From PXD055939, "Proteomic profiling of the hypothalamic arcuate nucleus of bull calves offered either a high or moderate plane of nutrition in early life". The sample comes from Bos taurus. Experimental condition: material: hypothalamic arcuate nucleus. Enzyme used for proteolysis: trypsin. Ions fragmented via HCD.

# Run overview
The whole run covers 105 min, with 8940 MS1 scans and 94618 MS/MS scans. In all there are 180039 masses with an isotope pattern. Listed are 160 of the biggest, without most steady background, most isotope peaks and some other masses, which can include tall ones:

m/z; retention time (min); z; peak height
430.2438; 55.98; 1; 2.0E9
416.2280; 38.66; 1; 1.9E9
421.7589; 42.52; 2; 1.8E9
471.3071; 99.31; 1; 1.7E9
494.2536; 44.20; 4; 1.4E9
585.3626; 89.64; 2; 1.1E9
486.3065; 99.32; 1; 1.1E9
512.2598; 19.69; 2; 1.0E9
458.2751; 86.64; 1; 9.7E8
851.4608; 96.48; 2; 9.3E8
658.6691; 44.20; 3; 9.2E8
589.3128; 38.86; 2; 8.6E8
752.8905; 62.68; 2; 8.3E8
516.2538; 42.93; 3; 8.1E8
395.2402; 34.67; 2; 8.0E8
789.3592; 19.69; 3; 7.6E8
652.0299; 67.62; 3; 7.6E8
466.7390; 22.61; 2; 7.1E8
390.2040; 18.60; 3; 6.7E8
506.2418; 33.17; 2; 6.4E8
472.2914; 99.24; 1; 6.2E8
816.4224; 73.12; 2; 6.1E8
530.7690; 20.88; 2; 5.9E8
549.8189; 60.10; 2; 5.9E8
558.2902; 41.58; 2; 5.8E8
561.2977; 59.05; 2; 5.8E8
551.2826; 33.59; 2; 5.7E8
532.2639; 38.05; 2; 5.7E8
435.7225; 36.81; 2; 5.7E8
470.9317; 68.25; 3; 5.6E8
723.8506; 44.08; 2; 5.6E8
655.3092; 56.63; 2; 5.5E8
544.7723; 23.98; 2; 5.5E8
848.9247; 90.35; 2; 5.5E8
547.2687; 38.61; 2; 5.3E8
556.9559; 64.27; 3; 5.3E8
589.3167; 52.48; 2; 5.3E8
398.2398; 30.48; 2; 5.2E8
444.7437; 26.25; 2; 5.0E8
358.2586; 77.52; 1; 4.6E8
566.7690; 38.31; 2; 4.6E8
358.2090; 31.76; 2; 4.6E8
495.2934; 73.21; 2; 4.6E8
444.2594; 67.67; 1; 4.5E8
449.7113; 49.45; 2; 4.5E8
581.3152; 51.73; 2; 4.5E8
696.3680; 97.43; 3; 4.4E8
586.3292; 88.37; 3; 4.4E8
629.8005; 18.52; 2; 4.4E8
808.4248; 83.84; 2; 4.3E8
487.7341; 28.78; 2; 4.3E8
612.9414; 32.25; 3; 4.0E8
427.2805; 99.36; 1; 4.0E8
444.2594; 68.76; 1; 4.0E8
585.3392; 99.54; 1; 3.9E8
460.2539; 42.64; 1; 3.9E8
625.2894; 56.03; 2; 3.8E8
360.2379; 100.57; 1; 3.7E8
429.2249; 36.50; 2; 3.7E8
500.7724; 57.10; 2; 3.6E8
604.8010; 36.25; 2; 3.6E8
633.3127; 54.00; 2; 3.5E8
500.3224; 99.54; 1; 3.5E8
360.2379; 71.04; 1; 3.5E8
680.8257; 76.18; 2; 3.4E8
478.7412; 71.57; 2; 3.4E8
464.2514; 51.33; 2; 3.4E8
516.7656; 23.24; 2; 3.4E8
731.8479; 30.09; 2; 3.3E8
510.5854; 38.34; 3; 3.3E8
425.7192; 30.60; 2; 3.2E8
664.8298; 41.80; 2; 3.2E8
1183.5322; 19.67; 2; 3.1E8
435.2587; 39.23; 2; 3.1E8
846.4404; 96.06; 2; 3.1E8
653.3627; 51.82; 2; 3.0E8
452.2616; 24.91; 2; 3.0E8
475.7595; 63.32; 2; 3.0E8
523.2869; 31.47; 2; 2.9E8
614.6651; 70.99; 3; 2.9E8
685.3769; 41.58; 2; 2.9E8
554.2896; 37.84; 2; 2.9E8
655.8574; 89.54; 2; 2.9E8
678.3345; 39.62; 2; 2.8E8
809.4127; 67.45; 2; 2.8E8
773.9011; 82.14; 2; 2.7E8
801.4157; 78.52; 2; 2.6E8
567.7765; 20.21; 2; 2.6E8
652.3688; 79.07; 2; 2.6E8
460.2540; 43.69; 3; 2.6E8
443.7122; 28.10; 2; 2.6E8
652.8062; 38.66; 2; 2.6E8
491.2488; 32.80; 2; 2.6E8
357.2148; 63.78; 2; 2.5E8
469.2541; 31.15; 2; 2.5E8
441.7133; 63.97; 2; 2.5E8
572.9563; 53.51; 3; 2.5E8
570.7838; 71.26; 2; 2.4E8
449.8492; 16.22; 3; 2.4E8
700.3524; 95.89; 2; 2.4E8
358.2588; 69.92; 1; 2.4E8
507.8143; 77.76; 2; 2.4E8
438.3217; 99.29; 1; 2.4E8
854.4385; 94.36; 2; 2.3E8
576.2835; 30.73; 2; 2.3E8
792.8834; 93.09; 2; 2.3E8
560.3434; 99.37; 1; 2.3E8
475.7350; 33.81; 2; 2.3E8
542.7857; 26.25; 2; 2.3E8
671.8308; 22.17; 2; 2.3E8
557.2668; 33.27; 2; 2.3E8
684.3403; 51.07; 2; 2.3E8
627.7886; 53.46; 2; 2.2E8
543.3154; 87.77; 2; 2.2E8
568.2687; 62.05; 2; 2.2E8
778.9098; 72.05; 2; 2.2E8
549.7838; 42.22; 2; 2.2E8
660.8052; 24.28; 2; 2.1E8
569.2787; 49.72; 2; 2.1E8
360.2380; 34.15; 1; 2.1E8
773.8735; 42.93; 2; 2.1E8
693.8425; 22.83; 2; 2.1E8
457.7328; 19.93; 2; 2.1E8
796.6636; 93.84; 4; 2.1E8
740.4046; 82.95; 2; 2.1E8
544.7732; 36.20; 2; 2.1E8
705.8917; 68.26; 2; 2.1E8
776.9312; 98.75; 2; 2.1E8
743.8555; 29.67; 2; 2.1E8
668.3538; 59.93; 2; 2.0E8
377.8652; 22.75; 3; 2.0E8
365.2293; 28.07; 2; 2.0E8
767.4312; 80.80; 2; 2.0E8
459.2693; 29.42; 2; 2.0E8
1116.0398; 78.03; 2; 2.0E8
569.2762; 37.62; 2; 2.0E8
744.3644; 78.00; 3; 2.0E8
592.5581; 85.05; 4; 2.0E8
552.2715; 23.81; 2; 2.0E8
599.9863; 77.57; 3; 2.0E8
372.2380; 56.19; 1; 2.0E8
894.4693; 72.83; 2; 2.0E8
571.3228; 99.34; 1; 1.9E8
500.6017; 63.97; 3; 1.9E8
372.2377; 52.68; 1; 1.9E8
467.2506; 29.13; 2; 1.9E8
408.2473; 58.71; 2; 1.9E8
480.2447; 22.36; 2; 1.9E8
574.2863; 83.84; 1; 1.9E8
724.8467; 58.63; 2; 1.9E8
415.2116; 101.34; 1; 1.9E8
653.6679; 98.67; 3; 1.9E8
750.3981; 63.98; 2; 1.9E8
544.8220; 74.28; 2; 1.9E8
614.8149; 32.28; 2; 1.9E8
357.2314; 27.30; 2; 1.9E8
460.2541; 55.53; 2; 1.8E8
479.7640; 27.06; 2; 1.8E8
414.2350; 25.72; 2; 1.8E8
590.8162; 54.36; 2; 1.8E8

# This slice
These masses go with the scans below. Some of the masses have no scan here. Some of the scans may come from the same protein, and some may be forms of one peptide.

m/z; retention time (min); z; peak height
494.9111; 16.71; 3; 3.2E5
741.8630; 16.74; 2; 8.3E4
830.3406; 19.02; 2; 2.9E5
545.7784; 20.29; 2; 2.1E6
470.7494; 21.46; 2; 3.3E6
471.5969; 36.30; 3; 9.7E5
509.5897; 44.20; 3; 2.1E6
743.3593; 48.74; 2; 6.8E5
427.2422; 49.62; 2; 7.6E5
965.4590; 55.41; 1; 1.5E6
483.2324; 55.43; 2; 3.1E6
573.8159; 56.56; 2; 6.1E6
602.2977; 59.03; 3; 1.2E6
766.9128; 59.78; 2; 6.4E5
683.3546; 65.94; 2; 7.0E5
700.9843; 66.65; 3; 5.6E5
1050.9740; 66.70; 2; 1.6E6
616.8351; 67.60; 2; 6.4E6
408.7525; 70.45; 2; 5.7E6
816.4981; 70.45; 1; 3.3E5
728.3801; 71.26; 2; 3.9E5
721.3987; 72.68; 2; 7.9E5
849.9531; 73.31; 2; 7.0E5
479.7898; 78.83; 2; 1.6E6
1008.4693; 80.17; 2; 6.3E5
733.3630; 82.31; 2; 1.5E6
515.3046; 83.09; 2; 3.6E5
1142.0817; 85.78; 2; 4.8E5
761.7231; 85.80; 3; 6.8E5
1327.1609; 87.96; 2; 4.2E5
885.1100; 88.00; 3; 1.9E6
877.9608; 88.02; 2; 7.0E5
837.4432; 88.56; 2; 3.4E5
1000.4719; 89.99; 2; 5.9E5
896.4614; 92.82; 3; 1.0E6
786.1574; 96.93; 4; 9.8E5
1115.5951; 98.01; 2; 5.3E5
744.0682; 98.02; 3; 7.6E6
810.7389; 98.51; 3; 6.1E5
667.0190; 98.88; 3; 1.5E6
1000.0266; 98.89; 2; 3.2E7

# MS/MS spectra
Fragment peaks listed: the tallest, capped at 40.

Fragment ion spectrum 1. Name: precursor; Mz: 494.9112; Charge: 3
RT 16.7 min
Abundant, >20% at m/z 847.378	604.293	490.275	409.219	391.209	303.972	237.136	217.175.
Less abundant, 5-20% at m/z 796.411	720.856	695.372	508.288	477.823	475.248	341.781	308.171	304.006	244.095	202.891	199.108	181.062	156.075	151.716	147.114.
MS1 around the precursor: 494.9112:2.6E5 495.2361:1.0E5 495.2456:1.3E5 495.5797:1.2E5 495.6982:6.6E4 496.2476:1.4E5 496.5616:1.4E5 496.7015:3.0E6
Peak annotations: y1 = 147.114, b2 = 237.136, internal NE = 244.095, b3 = 308.171, b4-H2O = 391.209, b4 = 409.219, y4 = 475.248, b5-H2O = 490.275, b5 = 508.288, y5 = 604.293, y7 = 847.378
Likeliest peptide: HVATVQNEEEAQK
Conf.: firm

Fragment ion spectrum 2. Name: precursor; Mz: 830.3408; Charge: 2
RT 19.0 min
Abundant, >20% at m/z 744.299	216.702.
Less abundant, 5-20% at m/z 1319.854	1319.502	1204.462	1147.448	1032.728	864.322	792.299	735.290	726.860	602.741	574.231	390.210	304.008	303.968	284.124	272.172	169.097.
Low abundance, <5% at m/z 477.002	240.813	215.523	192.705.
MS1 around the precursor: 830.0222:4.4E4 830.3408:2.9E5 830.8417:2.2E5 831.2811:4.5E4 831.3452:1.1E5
Peak annotations: internal PA = 169.097, internal PAD = 284.124, y4 = 390.210, y11++ = 574.231, y12++ = 602.741, y15-H2O++ = 735.290, y15++ = 744.299, y8 = 864.322, y11 = 1147.448, y12 = 1204.462, y13 = 1319.502
Likeliest peptide: ATPADGPGEDEDDGASR
Conf.: good

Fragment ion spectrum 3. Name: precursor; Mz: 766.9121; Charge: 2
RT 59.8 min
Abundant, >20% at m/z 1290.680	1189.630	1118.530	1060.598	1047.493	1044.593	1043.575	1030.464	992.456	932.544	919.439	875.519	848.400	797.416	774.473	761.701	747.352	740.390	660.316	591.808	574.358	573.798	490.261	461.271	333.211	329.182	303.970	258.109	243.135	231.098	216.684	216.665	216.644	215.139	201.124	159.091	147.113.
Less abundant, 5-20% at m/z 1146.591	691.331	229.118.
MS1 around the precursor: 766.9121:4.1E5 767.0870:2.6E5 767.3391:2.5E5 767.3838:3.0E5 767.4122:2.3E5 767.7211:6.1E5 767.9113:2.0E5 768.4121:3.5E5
Peak annotations: y1 = 147.113, a2 = 215.139, b2 = 243.135, internal LQS = 329.182, y3 = 333.211, y4 = 461.271, y5 = 574.358, y7 = 774.473, y8 = 875.519, y9 = 932.544, y10-NH3 = 1043.575, y10 = 1060.598, y11 = 1189.630, y12 = 1290.680
Likeliest peptide: IETEQGTSILQSVK
Conf.: firm

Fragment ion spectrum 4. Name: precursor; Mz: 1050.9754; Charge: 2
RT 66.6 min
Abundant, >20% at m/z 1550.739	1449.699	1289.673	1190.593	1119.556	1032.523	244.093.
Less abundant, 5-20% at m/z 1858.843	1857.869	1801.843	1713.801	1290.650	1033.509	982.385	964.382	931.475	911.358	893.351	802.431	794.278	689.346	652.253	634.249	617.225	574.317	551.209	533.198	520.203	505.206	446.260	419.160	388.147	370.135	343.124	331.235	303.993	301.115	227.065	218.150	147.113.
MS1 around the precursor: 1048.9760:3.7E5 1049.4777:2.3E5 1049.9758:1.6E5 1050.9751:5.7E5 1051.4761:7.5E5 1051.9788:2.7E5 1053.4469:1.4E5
Peak annotations: y1 = 147.113, y2 = 218.150, b2-NH3 = 227.065, b2 = 244.093, b3 = 301.115, y3 = 331.235, b4-H2O = 370.135, b4 = 388.147, y4 = 446.260, b5-H2O = 533.198, b5 = 551.209, y5 = 574.317, b6-H2O = 634.249, b6 = 652.253, y6 = 689.346, b7-H2O = 794.278, y7 = 802.431, b8-H2O = 893.351, b8 = 911.358, y8 = 931.475, b9-H2O = 964.382, b9 = 982.385, y9 = 1032.523, y10 = 1119.556, y11 = 1190.593, y12 = 1289.673, y13 = 1449.699, y14 = 1550.739, y15 = 1713.801, y17 = 1857.869
Likeliest peptide: DQGSYTC(cam)VASTELDQDLAK
Conf.: firm

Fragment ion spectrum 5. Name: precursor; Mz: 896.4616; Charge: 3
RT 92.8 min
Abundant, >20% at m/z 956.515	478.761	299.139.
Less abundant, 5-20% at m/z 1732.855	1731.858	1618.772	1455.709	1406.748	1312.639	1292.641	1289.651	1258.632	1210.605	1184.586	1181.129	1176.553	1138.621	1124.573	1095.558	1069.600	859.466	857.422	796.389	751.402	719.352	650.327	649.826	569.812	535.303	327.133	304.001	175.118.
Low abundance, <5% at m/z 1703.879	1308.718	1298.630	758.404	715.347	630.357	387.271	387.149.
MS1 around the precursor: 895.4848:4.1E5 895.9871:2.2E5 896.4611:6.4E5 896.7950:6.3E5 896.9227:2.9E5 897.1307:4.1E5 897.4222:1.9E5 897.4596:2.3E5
Peak annotations: y1 = 175.118, a2 = 299.139, b2 = 327.133, y3 = 387.271, y8++ = 478.761, y9++ = 535.303, y5 = 630.357, b13-H2O++ = 719.352, b15-H2O++ = 857.422, y7 = 859.466, y8 = 956.515, y9 = 1069.600, y20++ = 1124.573, y21++ = 1181.129, b10 = 1210.605, b13 = 1455.709, b14 = 1618.772, b15 = 1731.858, b15 M+1 = 1732.855
Likeliest peptide: YYLTDVDRIATSGYLPTQQDVLR
Conf.: firm

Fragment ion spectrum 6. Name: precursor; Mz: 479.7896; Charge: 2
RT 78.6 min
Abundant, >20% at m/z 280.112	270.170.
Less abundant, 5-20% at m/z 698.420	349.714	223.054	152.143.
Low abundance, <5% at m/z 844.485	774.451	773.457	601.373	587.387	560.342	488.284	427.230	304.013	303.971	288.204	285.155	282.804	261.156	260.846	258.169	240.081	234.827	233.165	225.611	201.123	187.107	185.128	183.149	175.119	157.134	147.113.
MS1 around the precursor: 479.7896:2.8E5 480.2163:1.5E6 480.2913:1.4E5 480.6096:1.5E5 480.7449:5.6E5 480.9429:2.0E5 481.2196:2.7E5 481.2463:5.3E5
Peak annotations: y1 = 175.119, a2 = 233.165, y2 = 288.204, y6++ = 349.714, y4 = 488.284, y5 = 601.373, y6 = 698.420
Likeliest peptide: FIPLAELR
Conf.: firm

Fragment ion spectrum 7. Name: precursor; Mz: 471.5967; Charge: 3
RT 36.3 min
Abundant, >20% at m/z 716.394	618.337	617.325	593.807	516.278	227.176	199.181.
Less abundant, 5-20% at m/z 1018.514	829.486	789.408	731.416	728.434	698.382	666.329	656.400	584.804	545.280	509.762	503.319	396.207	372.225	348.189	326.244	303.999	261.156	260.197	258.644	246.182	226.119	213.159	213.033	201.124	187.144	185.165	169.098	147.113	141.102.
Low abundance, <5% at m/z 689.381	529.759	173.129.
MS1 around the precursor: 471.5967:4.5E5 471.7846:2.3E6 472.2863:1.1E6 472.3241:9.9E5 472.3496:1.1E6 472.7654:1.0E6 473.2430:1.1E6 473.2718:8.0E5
Peak annotations: y1 = 147.113, a2 = 199.181, b2 = 227.176, y2 = 260.197, y10+++ = 396.207, y8++ = 509.762, y9++ = 545.280, y10-H2O++ = 584.804, y10++ = 593.807, y6 = 789.408, y8 = 1018.514
Likeliest peptide: IIPATQEEDRLK
Conf.: firm

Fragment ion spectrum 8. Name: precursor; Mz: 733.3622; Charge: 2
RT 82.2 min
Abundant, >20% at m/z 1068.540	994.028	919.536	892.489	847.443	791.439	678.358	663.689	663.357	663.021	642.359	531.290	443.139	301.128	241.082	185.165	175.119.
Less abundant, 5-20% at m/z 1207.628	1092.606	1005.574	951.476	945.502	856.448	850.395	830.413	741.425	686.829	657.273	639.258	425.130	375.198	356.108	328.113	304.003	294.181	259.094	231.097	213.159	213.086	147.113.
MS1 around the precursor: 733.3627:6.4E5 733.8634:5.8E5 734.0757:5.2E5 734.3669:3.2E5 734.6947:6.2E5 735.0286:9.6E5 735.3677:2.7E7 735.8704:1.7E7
Peak annotations: y1 = 175.119, a2 = 231.097, b2-H2O = 241.082, b2 = 259.094, b3-H2O = 356.108, y3 = 375.198, b4-H2O = 443.139, y5 = 531.290, b6-H2O = 657.273, y6 = 678.358, y7 = 791.439, y8 = 892.489, y9 = 1005.574, y10 = 1092.606, y11 = 1207.628
Likeliest peptide: EEDSLTIFGVAER
Conf.: firm

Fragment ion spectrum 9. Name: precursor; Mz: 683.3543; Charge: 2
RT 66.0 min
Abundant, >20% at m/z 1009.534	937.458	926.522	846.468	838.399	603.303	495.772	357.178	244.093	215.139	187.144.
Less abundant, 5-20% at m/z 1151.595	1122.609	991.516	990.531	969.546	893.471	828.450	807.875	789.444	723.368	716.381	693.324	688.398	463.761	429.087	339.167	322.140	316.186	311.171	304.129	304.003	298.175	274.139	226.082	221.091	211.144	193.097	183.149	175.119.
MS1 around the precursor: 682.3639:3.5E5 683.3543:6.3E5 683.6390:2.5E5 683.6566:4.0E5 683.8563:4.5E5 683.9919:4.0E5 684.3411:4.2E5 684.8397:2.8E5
Peak annotations: y1 = 175.119, internal YG-CO = 193.097, internal YG = 221.091, b2-H2O = 226.082, b2 = 244.093, internal YGT-H2O = 304.129, internal YGT = 322.140, b3-H2O = 339.167, b3 = 357.178, y6 = 688.398, y7 = 789.444, y8-H2O = 828.450, y8 = 846.468, y9-H2O = 991.516, y9 = 1009.534, y10 = 1122.609
Likeliest peptide: ENLYGTSLEAIR
Conf.: firm
Another precursor seems to contribute: TLTIVDTGIGM(ox)TK, 2+, precursor 683.37. Ions: b2 = 215.139, b3 = 316.186, y7 = 723.368, y8 = 838.399, y11 = 1151.595

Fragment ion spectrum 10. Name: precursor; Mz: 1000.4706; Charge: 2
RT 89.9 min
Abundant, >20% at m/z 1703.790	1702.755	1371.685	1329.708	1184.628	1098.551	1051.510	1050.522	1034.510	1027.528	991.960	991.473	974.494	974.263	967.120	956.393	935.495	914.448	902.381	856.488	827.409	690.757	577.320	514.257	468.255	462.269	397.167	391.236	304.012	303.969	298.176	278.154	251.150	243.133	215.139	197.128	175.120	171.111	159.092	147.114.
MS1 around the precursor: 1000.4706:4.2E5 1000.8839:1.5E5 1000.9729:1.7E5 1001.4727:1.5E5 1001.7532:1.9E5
Peak annotations: y1 = 147.114, imm(W) = 159.092, a2 = 171.111, internal PV = 197.128, y2 = 278.154, b3 = 298.176, y3 = 391.236, b5 = 514.257, y4 = 577.320, y6 = 827.409, b9 = 902.381, y7 = 914.448, parent-H2O++ = 991.473, parent-NH3++ = 991.960, y8 = 1027.528, y9 = 1098.551, y12 = 1371.685, y15 = 1702.755
Likeliest peptide: TPVSEDSGEALSSYWLMK
Conf.: firm

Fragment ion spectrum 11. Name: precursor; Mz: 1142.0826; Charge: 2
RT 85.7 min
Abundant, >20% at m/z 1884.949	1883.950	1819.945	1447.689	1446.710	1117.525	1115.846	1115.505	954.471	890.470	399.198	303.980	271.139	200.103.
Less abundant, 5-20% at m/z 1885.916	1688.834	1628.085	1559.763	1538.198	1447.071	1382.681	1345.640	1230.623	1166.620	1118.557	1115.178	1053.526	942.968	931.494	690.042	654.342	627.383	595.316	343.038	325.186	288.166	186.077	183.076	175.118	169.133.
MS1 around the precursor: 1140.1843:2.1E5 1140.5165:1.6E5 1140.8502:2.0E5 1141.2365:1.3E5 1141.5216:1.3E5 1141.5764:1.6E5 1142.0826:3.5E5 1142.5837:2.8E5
Peak annotations: y1 = 175.118, b2-NH3 = 183.076, b2 = 200.103, b3 = 271.139, internal QPV = 325.186, b4 = 399.198, b6 = 595.316, internal PVQLTD = 654.342, y8 = 954.471, y9 = 1117.525, y10 = 1230.623, y11 = 1345.640, y13 = 1559.763, y16 = 1883.950, y16 M+1 = 1884.949
Likeliest peptide: AQAQPVQLTDLYP(ox)GMTYTLR picked at isotope +1
Conf.: tentative
Could also be: AQAQPVQ(deam)LTDLYPGM(ox)TYTLR (speculative); AQAQPVQLTDLYPGM(ox)TYTLR picked at isotope +1 (speculative)

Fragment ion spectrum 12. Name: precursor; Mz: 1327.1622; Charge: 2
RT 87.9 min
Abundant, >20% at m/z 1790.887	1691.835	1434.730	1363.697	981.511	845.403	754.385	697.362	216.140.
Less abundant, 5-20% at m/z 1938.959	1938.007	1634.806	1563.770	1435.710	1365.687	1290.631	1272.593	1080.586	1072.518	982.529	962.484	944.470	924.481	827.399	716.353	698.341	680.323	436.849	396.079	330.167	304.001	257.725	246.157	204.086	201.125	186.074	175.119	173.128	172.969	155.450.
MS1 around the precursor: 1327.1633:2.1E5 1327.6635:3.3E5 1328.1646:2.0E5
Peak annotations: a2 = 173.128, y1 = 175.119, b2 = 201.125, y2 = 246.157, b3 = 330.167, y7-NH3 = 680.323, y7 = 697.362, b7-H2O = 698.341, b7 = 716.353, y8 = 754.385, b8-H2O = 845.403, y10 = 924.481, b9-H2O = 944.470, b9 = 962.484, y11 = 981.511, b11-H2O = 1072.518, y12 = 1080.586, b13-H2O = 1272.593, b13 = 1290.631, y15 = 1363.697, y16 = 1434.730, y17 = 1563.770, y18 = 1634.806, y19 = 1691.835, y20 = 1790.887, y21 = 1938.007, b21-H2O = 1938.959
Likeliest peptide: SIELDGTFVGAEAPGEVGGLGPGPAEAR
Conf.: firm

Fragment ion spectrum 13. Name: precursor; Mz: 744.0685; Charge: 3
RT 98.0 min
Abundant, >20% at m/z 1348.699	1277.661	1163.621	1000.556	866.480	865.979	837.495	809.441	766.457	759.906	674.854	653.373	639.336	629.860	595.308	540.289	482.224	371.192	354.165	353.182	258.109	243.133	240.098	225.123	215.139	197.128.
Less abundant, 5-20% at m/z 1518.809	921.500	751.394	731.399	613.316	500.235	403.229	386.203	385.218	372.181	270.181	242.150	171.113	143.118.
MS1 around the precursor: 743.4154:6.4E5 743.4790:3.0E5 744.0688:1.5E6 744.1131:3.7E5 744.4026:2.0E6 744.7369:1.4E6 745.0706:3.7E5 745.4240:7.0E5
Peak annotations: internal GI-CO = 143.118, internal GI = 171.113, a2 = 215.139, b2-H2O = 225.123, internal EQ-H2O = 240.098, internal QL = 242.150, b2 = 243.133, internal EQ = 258.109, internal LVG = 270.181, internal LEQ-H2O = 353.182, b3-H2O = 354.165, internal LEQ = 371.192, y3-H2O = 385.218, y3-NH3 = 386.203, y3 = 403.229, b4-H2O = 482.224, b4 = 500.235, y4 = 540.289, b5-H2O = 595.308, b5 = 613.316, y10++ = 639.336, y5 = 653.373, y11++ = 674.854, y12++ = 731.399, b7-H2O = 751.394, y13++ = 759.906, y6 = 766.457, y14++ = 809.441, y7 = 837.495, y15++ = 865.979, y15++ M+1 = 866.480, y16-NH3++ = 921.500, y8 = 1000.556, y9 = 1163.621, y10 = 1277.661, y11 = 1348.699, y13 = 1518.809
Likeliest peptide: ELEQLVGIANYYALLHQQK
Conf.: firm

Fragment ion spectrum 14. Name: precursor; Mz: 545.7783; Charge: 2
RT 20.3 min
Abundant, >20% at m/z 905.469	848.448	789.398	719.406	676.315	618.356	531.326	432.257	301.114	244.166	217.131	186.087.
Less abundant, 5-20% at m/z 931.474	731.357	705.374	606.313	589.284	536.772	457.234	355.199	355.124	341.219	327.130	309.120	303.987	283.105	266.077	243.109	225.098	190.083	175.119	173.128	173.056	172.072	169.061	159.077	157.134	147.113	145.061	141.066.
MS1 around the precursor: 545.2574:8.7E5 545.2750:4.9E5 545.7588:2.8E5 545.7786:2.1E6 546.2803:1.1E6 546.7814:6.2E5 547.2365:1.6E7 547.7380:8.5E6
Peak annotations: internal GT-H2O = 141.066, internal GT = 159.077, b2-NH3 = 169.061, internal NG = 172.072, y1 = 175.119, b2 = 186.087, b3-H2O = 225.098, b3 = 243.109, internal NGE-H2O = 283.105, internal NGE = 301.114, b4-NH3 = 355.124, y4 = 432.257, y5 = 531.326, parent-H2O++ = 536.772, y6 = 618.356, y7 = 719.406, y8 = 848.448, y9 = 905.469
Likeliest peptide: ANGETSVGTVR
Conf.: firm

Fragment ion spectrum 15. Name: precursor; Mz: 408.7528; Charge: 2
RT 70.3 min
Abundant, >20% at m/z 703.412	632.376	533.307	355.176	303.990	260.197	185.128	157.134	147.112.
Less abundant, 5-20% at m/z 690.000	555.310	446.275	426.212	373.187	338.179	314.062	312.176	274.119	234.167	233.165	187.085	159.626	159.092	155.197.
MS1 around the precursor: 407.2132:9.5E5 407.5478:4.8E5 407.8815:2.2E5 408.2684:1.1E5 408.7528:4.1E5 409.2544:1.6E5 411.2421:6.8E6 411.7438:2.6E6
Peak annotations: y1 = 147.112, a2 = 157.134, imm(W) = 159.092, b2 = 185.128, y2 = 260.197, internal SW = 274.119, internal VSW-H2O = 355.176, internal VSW = 373.187, y3 = 446.275, y4 = 533.307, y5 = 632.376, y6 = 703.412
Likeliest peptide: LAVSWLK
Conf.: good

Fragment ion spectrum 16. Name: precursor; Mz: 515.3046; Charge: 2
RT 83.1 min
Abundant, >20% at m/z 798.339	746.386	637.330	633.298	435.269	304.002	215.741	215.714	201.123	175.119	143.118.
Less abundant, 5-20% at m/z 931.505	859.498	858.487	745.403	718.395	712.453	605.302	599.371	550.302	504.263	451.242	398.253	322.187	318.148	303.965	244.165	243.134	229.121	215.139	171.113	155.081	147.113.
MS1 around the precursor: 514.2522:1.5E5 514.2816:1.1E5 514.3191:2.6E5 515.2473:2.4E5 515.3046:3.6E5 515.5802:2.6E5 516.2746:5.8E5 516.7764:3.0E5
Peak annotations: a2 = 143.118, y1 = 147.113, b2 = 171.113, y2 = 244.165, b3 = 318.148, y5 = 599.371, y6 = 712.453, y7 = 859.498
Likeliest peptide: GLM(ox)ILELPK
Conf.: firm

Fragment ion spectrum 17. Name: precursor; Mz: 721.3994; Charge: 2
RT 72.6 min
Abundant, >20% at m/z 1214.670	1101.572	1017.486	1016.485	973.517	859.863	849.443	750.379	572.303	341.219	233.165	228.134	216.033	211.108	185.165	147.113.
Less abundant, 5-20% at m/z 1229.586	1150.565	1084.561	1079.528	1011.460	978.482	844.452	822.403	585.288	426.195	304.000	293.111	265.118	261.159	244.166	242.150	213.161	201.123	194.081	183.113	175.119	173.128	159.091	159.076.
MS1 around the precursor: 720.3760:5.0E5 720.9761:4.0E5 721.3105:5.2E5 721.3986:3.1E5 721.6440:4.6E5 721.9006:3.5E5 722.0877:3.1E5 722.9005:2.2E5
Peak annotations: y1 = 147.113, b2-NH3 = 211.108, b2 = 228.134, b3 = 341.219, y8 = 973.517, y9-NH3 = 1084.561, y9 = 1101.572, y10 = 1214.670
Likeliest peptide: VQLQEDDIQLLK
Conf.: good

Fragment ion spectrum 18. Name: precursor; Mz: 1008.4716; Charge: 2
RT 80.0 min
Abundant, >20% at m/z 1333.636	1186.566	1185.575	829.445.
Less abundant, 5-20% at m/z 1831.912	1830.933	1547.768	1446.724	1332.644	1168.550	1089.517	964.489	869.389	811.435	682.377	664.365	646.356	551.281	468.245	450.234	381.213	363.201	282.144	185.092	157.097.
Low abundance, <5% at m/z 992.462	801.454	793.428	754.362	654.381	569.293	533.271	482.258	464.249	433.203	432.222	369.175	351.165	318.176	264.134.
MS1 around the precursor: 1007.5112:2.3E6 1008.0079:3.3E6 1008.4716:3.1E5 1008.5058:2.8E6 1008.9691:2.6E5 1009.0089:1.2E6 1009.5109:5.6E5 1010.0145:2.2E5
Peak annotations: none made
Likeliest peptide: TPVSEDSGEALSSYWLM(ox)K
Conf.: tentative
Another precursor seems to contribute: SPPSVTLFPPSTEELNGNK, 2+, precursor 1007.51. Ions: b2 = 185.092, b3 = 282.144, y3 = 318.176, b4 = 369.175, y4 = 432.222, b5 = 468.245, b6 = 569.293, b7 = 682.377, b8 = 829.445, y11 = 1185.575, y12 = 1332.644

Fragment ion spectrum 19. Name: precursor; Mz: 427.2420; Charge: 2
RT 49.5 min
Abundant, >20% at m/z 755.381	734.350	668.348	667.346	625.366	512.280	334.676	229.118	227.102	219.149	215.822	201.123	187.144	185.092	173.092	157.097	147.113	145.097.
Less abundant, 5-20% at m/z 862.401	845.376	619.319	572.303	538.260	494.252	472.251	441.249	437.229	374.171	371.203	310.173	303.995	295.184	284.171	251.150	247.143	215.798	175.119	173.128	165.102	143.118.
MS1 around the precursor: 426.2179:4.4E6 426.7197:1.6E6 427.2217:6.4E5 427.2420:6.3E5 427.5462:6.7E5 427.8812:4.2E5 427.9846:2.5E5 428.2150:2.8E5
Peak annotations: none made
Likeliest peptide: no reliable match

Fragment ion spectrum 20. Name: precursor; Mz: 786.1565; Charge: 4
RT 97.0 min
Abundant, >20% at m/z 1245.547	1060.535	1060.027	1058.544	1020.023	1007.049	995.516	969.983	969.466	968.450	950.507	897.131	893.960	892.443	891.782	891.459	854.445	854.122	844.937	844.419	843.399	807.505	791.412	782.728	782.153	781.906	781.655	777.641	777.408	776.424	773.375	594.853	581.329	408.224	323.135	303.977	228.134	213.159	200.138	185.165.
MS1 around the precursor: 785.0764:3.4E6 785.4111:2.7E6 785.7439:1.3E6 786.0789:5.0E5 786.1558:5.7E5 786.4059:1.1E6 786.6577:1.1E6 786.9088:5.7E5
Peak annotations: internal NL-CO = 200.138, internal NL = 228.134, b3-NH3 = 323.135, y5 = 581.329, y11++ = 594.853, y14++ = 776.424, parent-H2O++++ = 781.655, parent-NH3++++ = 781.906, parent-NH3++++ M+1 = 782.153, y20+++ = 782.728, y7 = 807.505, b14++ = 844.419, y22+++ = 854.122, b22+++ = 854.445, b8-H2O = 892.443, y16-NH3++ = 893.960, y23+++ = 897.131, b16-H2O++ = 968.450, y17++ = 995.516, y18++ = 1060.027, y18++ M+1 = 1060.535
Likeliest peptide: QPNLETINLEWDHPEHPNGILIGYTLK
Conf.: good

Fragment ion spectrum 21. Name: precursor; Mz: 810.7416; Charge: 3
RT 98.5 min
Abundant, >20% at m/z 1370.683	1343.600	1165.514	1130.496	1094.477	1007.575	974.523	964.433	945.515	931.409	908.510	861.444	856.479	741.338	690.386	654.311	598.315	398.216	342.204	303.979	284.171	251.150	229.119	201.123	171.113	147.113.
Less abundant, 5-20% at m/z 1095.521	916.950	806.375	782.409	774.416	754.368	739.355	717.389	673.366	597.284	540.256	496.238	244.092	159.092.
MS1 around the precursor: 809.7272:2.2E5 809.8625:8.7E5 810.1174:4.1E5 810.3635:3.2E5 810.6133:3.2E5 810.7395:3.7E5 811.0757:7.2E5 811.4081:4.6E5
Peak annotations: y1 = 147.113, b2 = 171.113, internal AGD = 244.092, y2 = 284.171, internal DII = 342.204, internal FIH = 398.216, b7 = 598.315, y5 = 673.366, y6 = 774.416, y7 = 861.444, y16++ = 916.950, y8 = 974.523, b12-H2O = 1095.521, b14 = 1343.600
Likeliest peptide: LGAGDAIAEESVDDIISTEFIHK
Conf.: good

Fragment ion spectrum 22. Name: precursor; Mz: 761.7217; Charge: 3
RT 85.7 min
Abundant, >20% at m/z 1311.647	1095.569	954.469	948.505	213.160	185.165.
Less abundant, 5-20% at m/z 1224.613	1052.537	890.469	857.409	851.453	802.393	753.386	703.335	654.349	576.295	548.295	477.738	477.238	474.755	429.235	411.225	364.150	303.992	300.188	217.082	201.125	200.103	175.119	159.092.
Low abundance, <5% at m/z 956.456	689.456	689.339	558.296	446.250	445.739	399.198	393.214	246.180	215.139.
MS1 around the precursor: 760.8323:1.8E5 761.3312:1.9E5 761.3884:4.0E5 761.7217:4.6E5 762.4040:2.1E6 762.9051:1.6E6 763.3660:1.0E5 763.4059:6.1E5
Peak annotations: y1 = 175.119, b2 = 200.103, b4 = 399.198, y8-CH4SO++ = 445.739, y8++ = 477.738, internal PVQLTD = 654.349, y8-CH4SO = 890.469, y8 = 954.469, b10 = 1052.537, b12-NH3 = 1311.647
Likeliest peptide: AQAQPVQLTDLYPGM(ox)TYTLR picked at isotope +1
Conf.: fair
Could also be: AQAQPVQLTDLYP(ox)GMTYTLR picked at isotope +1 (speculative)
The fragments leave the site open.

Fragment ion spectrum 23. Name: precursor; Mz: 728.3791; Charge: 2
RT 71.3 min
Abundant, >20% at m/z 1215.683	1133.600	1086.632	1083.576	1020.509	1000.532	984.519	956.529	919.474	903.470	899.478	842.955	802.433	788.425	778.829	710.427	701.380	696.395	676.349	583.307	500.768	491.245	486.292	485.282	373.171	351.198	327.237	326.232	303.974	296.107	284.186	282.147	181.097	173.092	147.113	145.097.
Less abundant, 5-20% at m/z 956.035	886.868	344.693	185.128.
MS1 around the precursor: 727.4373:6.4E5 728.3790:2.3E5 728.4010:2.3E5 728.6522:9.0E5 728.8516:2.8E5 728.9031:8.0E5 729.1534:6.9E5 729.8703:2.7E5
Peak annotations: a2 = 145.097, y1 = 147.113, b2 = 173.092, b4 = 373.171, y8 = 984.519, y9 = 1083.576
Likeliest peptide: TAEAVNFATQLYK
Conf.: good

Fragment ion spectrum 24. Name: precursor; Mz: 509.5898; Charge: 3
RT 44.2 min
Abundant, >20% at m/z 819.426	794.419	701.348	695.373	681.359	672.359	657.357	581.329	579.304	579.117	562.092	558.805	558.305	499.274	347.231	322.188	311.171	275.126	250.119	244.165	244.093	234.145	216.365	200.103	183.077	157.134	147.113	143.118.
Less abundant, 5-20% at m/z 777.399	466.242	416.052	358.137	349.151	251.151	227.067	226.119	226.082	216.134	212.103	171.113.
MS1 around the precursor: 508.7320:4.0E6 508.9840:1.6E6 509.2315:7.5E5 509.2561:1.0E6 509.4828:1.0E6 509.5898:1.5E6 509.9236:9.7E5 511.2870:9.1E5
Peak annotations: a2 = 143.118, y1 = 147.113, b2 = 171.113, y2-H2O = 216.134, y2 = 234.145, y3 = 347.231, internal NAY = 349.151, y5 = 581.329, y6 = 695.373, b7 = 701.348
Likeliest peptide: GLSKEDAMNAYISK
Conf.: firm

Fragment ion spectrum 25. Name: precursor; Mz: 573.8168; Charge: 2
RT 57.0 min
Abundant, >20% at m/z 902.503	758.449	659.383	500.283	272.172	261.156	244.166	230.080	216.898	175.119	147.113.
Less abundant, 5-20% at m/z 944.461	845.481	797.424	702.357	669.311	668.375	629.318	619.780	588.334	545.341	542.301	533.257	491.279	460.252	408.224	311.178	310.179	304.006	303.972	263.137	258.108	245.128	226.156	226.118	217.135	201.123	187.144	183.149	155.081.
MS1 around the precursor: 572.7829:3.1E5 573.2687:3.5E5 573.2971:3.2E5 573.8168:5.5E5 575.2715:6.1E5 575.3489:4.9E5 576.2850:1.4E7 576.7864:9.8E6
Peak annotations: y1 = 175.119, a2 = 217.135, b2 = 245.128, y10-H2O++ = 491.279, y10++ = 500.283, y5 = 545.341, y6 = 659.383, y7 = 758.449, y8 = 845.481, y9 = 902.503
Likeliest peptide: FPGSVNSAVLR
Conf.: firm

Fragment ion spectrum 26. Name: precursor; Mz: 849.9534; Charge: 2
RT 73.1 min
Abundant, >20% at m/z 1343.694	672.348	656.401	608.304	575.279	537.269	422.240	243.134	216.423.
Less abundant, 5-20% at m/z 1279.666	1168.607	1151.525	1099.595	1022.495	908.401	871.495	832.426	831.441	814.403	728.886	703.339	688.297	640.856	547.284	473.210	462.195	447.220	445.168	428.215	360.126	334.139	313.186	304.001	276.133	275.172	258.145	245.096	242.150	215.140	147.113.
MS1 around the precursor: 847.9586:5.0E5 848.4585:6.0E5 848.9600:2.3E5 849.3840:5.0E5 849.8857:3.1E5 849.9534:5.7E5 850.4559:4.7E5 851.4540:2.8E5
Peak annotations: y1 = 147.113, a2 = 215.140, b2 = 243.134, internal PM(ox)D = 360.126, internal IPM(ox)D = 473.210, y6 = 656.401, y12++ = 672.348, internal PM(ox)DLSQ = 688.297, y13++ = 728.886, y8 = 871.495, y10 = 1099.595, y12 = 1343.694
Likeliest peptide: IEIPM(ox)DLSQPPTITK
Conf.: fair
Could also be: IEIP(ox)MDLSQPPTITK (speculative)
The fragments leave the site open.

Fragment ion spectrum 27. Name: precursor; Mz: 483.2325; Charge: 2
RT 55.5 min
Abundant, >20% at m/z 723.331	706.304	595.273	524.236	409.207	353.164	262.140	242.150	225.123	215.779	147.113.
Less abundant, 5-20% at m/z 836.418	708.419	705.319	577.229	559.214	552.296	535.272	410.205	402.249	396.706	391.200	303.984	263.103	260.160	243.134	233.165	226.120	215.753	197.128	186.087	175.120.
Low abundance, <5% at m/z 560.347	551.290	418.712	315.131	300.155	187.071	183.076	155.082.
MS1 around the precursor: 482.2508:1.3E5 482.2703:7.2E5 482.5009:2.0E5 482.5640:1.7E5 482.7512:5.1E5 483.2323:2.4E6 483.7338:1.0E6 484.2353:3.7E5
Peak annotations: y1 = 147.113, internal AD = 187.071, b2-H2O = 225.123, internal LQ = 242.150, b2 = 243.134, y2 = 262.140, internal DF = 263.103, internal QAD = 315.131, y6-H2O++ = 353.164, y3-H2O = 391.200, y3 = 409.207, y7++ = 418.712, y4 = 524.236, y5 = 595.273, y6-H2O = 705.319, y6-NH3 = 706.304, y6 = 723.331, y7 = 836.418
Likeliest peptide: (ac)-SLQADFDK
Conf.: firm

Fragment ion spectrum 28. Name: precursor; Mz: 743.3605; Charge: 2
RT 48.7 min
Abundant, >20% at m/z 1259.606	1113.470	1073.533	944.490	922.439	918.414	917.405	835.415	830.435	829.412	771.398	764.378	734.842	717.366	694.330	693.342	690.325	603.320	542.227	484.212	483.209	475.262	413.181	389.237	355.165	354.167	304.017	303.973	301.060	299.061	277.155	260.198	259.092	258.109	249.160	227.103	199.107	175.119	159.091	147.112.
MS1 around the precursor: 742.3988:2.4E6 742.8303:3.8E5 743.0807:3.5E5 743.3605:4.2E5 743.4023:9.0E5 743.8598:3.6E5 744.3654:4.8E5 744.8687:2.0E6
Peak annotations: imm(W) = 159.091, y1 = 175.119, a2 = 199.107, b2 = 227.103, b3 = 413.181, y4 = 475.262, b4 = 542.227, y5 = 603.320, y6 = 717.366, parent-NH3++ = 734.842, y8 = 944.490, y9 = 1073.533, y10 = 1259.606
Likeliest peptide: PEWENLNQSNVR
Conf.: firm

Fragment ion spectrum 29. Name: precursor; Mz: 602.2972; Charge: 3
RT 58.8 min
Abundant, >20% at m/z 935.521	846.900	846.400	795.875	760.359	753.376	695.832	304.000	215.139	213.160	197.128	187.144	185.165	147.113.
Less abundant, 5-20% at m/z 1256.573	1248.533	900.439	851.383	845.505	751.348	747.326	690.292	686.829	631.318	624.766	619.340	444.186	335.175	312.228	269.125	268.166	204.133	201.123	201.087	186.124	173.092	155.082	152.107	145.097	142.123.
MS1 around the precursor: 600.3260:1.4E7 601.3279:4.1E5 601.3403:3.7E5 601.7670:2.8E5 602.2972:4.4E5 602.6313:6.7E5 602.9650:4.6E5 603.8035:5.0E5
Peak annotations: internal TA-CO = 145.097, y1 = 147.113, internal TA-H2O = 155.082, internal TA = 173.092, y2-H2O = 186.124, a2 = 187.144, b2-H2O = 197.128, internal AE = 201.087, y2 = 204.133, b2 = 215.139, b3-H2O = 268.166, y3 = 335.175, y11++ = 631.318, y12-H2O++ = 686.829, y12++ = 695.832, y13-H2O++ = 751.348, y13++ = 760.359, y14++ = 795.875, y15++ = 846.400, y15++ M+1 = 846.900
Likeliest peptide: LTAEEEEAQRIAEMGK
Conf.: firm

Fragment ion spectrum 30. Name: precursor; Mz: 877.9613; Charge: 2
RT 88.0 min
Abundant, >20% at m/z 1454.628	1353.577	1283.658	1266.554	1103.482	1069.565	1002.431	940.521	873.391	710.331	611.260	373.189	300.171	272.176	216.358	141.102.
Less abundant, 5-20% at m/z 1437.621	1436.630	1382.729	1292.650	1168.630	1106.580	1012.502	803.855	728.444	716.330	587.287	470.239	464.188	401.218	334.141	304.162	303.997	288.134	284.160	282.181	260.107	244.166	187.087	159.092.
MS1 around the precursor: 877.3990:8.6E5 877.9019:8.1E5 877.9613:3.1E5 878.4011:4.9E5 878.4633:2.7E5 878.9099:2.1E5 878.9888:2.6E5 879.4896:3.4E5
Peak annotations: b2 = 260.107, b3 = 373.189, b5 = 587.287, y6 = 728.444, y8 = 940.521, y9 = 1069.565, y10 = 1168.630, y11 = 1283.658, y12 = 1382.729
Likeliest peptide: VC(cam)LVDVEPDALQQLR
Conf.: firm

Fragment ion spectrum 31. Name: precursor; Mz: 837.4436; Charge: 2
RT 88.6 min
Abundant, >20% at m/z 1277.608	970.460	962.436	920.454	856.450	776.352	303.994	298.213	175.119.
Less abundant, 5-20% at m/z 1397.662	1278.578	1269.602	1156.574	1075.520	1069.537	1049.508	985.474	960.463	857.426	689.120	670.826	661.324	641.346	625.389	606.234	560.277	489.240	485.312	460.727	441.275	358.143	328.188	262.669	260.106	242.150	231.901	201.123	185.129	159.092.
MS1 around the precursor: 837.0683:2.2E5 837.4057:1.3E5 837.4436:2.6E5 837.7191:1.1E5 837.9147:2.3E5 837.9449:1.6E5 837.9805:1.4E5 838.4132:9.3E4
Peak annotations: imm(W) = 159.092, y1 = 175.119, b2 = 201.123, y4 = 489.240, y5 = 560.277, y6 = 661.324, y7 = 776.352, y8 = 962.436, y9 = 1075.520
Likeliest peptide: TVRLQLWDTAGQER picked at isotope +1
Conf.: firm

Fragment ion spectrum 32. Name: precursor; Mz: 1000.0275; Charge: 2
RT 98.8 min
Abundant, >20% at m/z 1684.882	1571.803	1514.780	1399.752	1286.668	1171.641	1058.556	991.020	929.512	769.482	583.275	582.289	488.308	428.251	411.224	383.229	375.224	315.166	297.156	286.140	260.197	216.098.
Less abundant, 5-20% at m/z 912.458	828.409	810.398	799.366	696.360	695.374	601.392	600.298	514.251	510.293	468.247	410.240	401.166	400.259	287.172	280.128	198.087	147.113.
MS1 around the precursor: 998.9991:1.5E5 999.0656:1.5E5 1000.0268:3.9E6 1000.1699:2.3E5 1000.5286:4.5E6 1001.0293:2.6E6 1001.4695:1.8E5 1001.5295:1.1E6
Peak annotations: y1 = 147.113, b2-H2O = 198.087, b2 = 216.098, y2 = 260.197, internal IGD = 286.140, a3 = 287.172, b3-H2O = 297.156, b3 = 315.166, y3 = 375.224, a4 = 400.259, internal GDID = 401.166, b4-H2O = 410.240, b4-NH3 = 411.224, b4 = 428.251, b5-NH3 = 468.247, y4 = 488.308, internal PALLD = 510.293, b6-H2O = 582.289, b6-NH3 = 583.275, b6 = 600.298, y5 = 601.392, b7-H2O = 695.374, b7-NH3 = 696.360, y7 = 769.482, b8-H2O = 810.398, b8 = 828.409, y8 = 929.512, parent-H2O++ = 991.020, y9 = 1058.556, y10 = 1171.641, y11 = 1286.668, y12 = 1399.752, y13 = 1514.780, y14 = 1571.803, y15 = 1684.882
Likeliest peptide: QSVIGDIDIEC(cam)PALLDLK
Conf.: firm

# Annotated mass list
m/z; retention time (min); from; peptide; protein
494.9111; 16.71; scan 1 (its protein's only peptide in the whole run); HVATVQNEEEAQK; C16H1orf21 (rests on one peptide)
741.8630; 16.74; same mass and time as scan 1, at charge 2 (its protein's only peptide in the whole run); HVATVQNEEEAQK; C16H1orf21 (rests on one peptide)
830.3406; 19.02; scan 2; ATPADGPGEDEDDGASR; SLC8A2
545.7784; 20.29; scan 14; ANGETSVGTVR; SLC8A2
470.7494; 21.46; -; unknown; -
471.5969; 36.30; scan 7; IIPATQEEDRLK; MPP3
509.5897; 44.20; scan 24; GLSKEDAMNAYISK; ACBD7
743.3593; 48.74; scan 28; PEWENLNQSNVR; SLC12A5
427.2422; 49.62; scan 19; unknown; -
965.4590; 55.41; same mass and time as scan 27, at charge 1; (ac)-SLQADFDK; ACBD7
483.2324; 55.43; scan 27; (ac)-SLQADFDK; ACBD7
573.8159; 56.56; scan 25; FPGSVNSAVLR; NFASC
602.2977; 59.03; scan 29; LTAEEEEAQRIAEMGK; SLC8A2
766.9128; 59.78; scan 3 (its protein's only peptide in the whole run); IETEQGTSILQSVK; FAM185A (rests on one peptide)
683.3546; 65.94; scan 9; ENLYGTSLEAIR; MPP3
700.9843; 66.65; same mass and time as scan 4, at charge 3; DQGSYTC(cam)VASTELDQDLAK; NFASC
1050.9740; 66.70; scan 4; DQGSYTC(cam)VASTELDQDLAK; NFASC
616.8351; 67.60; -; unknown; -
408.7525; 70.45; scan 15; LAVSWLK; NFASC
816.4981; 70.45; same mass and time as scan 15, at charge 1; LAVSWLK; NFASC
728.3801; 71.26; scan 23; TAEAVNFATQLYK; ANK1
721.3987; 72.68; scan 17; VQLQEDDIQLLK; EML1
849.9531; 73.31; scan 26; IEIPM(ox)DLSQPPTITK (site uncertain); NFASC
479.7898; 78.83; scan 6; FIPLAELR; THYN1
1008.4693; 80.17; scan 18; TPVSEDSGEALSSYWLM(ox)K (uncertain); THYN1, if the peptide is right
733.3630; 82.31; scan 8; EEDSLTIFGVAER; NFASC
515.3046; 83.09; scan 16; GLM(ox)ILELPK; NUP88
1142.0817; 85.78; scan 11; AQAQPVQLTDLYP(ox)GMTYTLR picked at isotope +1 (modification uncertain); NFASC
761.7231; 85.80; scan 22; AQAQPVQLTDLYPGM(ox)TYTLR picked at isotope +1 (site uncertain); NFASC
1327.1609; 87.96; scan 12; SIELDGTFVGAEAPGEVGGLGPGPAEAR; SLC8A2
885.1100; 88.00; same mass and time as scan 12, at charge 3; SIELDGTFVGAEAPGEVGGLGPGPAEAR; SLC8A2
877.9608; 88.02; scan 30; VC(cam)LVDVEPDALQQLR; MPP3
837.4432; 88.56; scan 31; TVRLQLWDTAGQER picked at isotope +1; RAB6B
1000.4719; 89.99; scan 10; TPVSEDSGEALSSYWLMK; THYN1
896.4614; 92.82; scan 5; YYLTDVDRIATSGYLPTQQDVLR; GNA11
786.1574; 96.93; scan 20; QPNLETINLEWDHPEHPNGILIGYTLK; NFASC
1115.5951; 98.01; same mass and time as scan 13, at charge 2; ELEQLVGIANYYALLHQQK; SLC8A2
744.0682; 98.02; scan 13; ELEQLVGIANYYALLHQQK; SLC8A2
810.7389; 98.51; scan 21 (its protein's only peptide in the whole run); LGAGDAIAEESVDDIISTEFIHK; MIGA1 (rests on one peptide)
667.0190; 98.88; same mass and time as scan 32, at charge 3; QSVIGDIDIEC(cam)PALLDLK; ACBD7
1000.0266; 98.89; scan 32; QSVIGDIDIEC(cam)PALLDLK; ACBD7

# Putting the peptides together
- Scans 2, 12, 13, 14 and 29: 5 peptides of Sodium/calcium exchanger 1 (SLC8A2, E1B7D0). These scans cover residues 113-123, 280-307, 331-349, 380-396 and 636-651 of its 922 residues.
- Scans 4, 8, 11, 15, 20, 22, 25 and 26: 7 peptides of Neurofascin (NFASC, A0A3Q1MFX0). These scans cover residues 126-140, 648-654, 668-699, 776-786, 930-956 and 1149-1168 of its 1332 residues.
- Scans 6 and 10: 2 peptides of Thymocyte nuclear protein 1 (THYN1, A0AAA9TG00). These scans cover residues 44-61 and 173-180 of its 226 residues. Scan 18 may belong here too.
- Scans 7, 9 and 30: 3 peptides of MAGUK p55 subfamily member 3 (MPP3, E1BGZ5). These scans cover residues 214-225, 459-470 and 478-492 of its 585 residues.
- Scans 24, 27 and 32: 3 peptides of Acyl-CoA-binding domain-containing protein 7 (ACBD7, Q3SZF0). These scans cover residues 2-9, 35-52 and 65-78 of its 88 residues.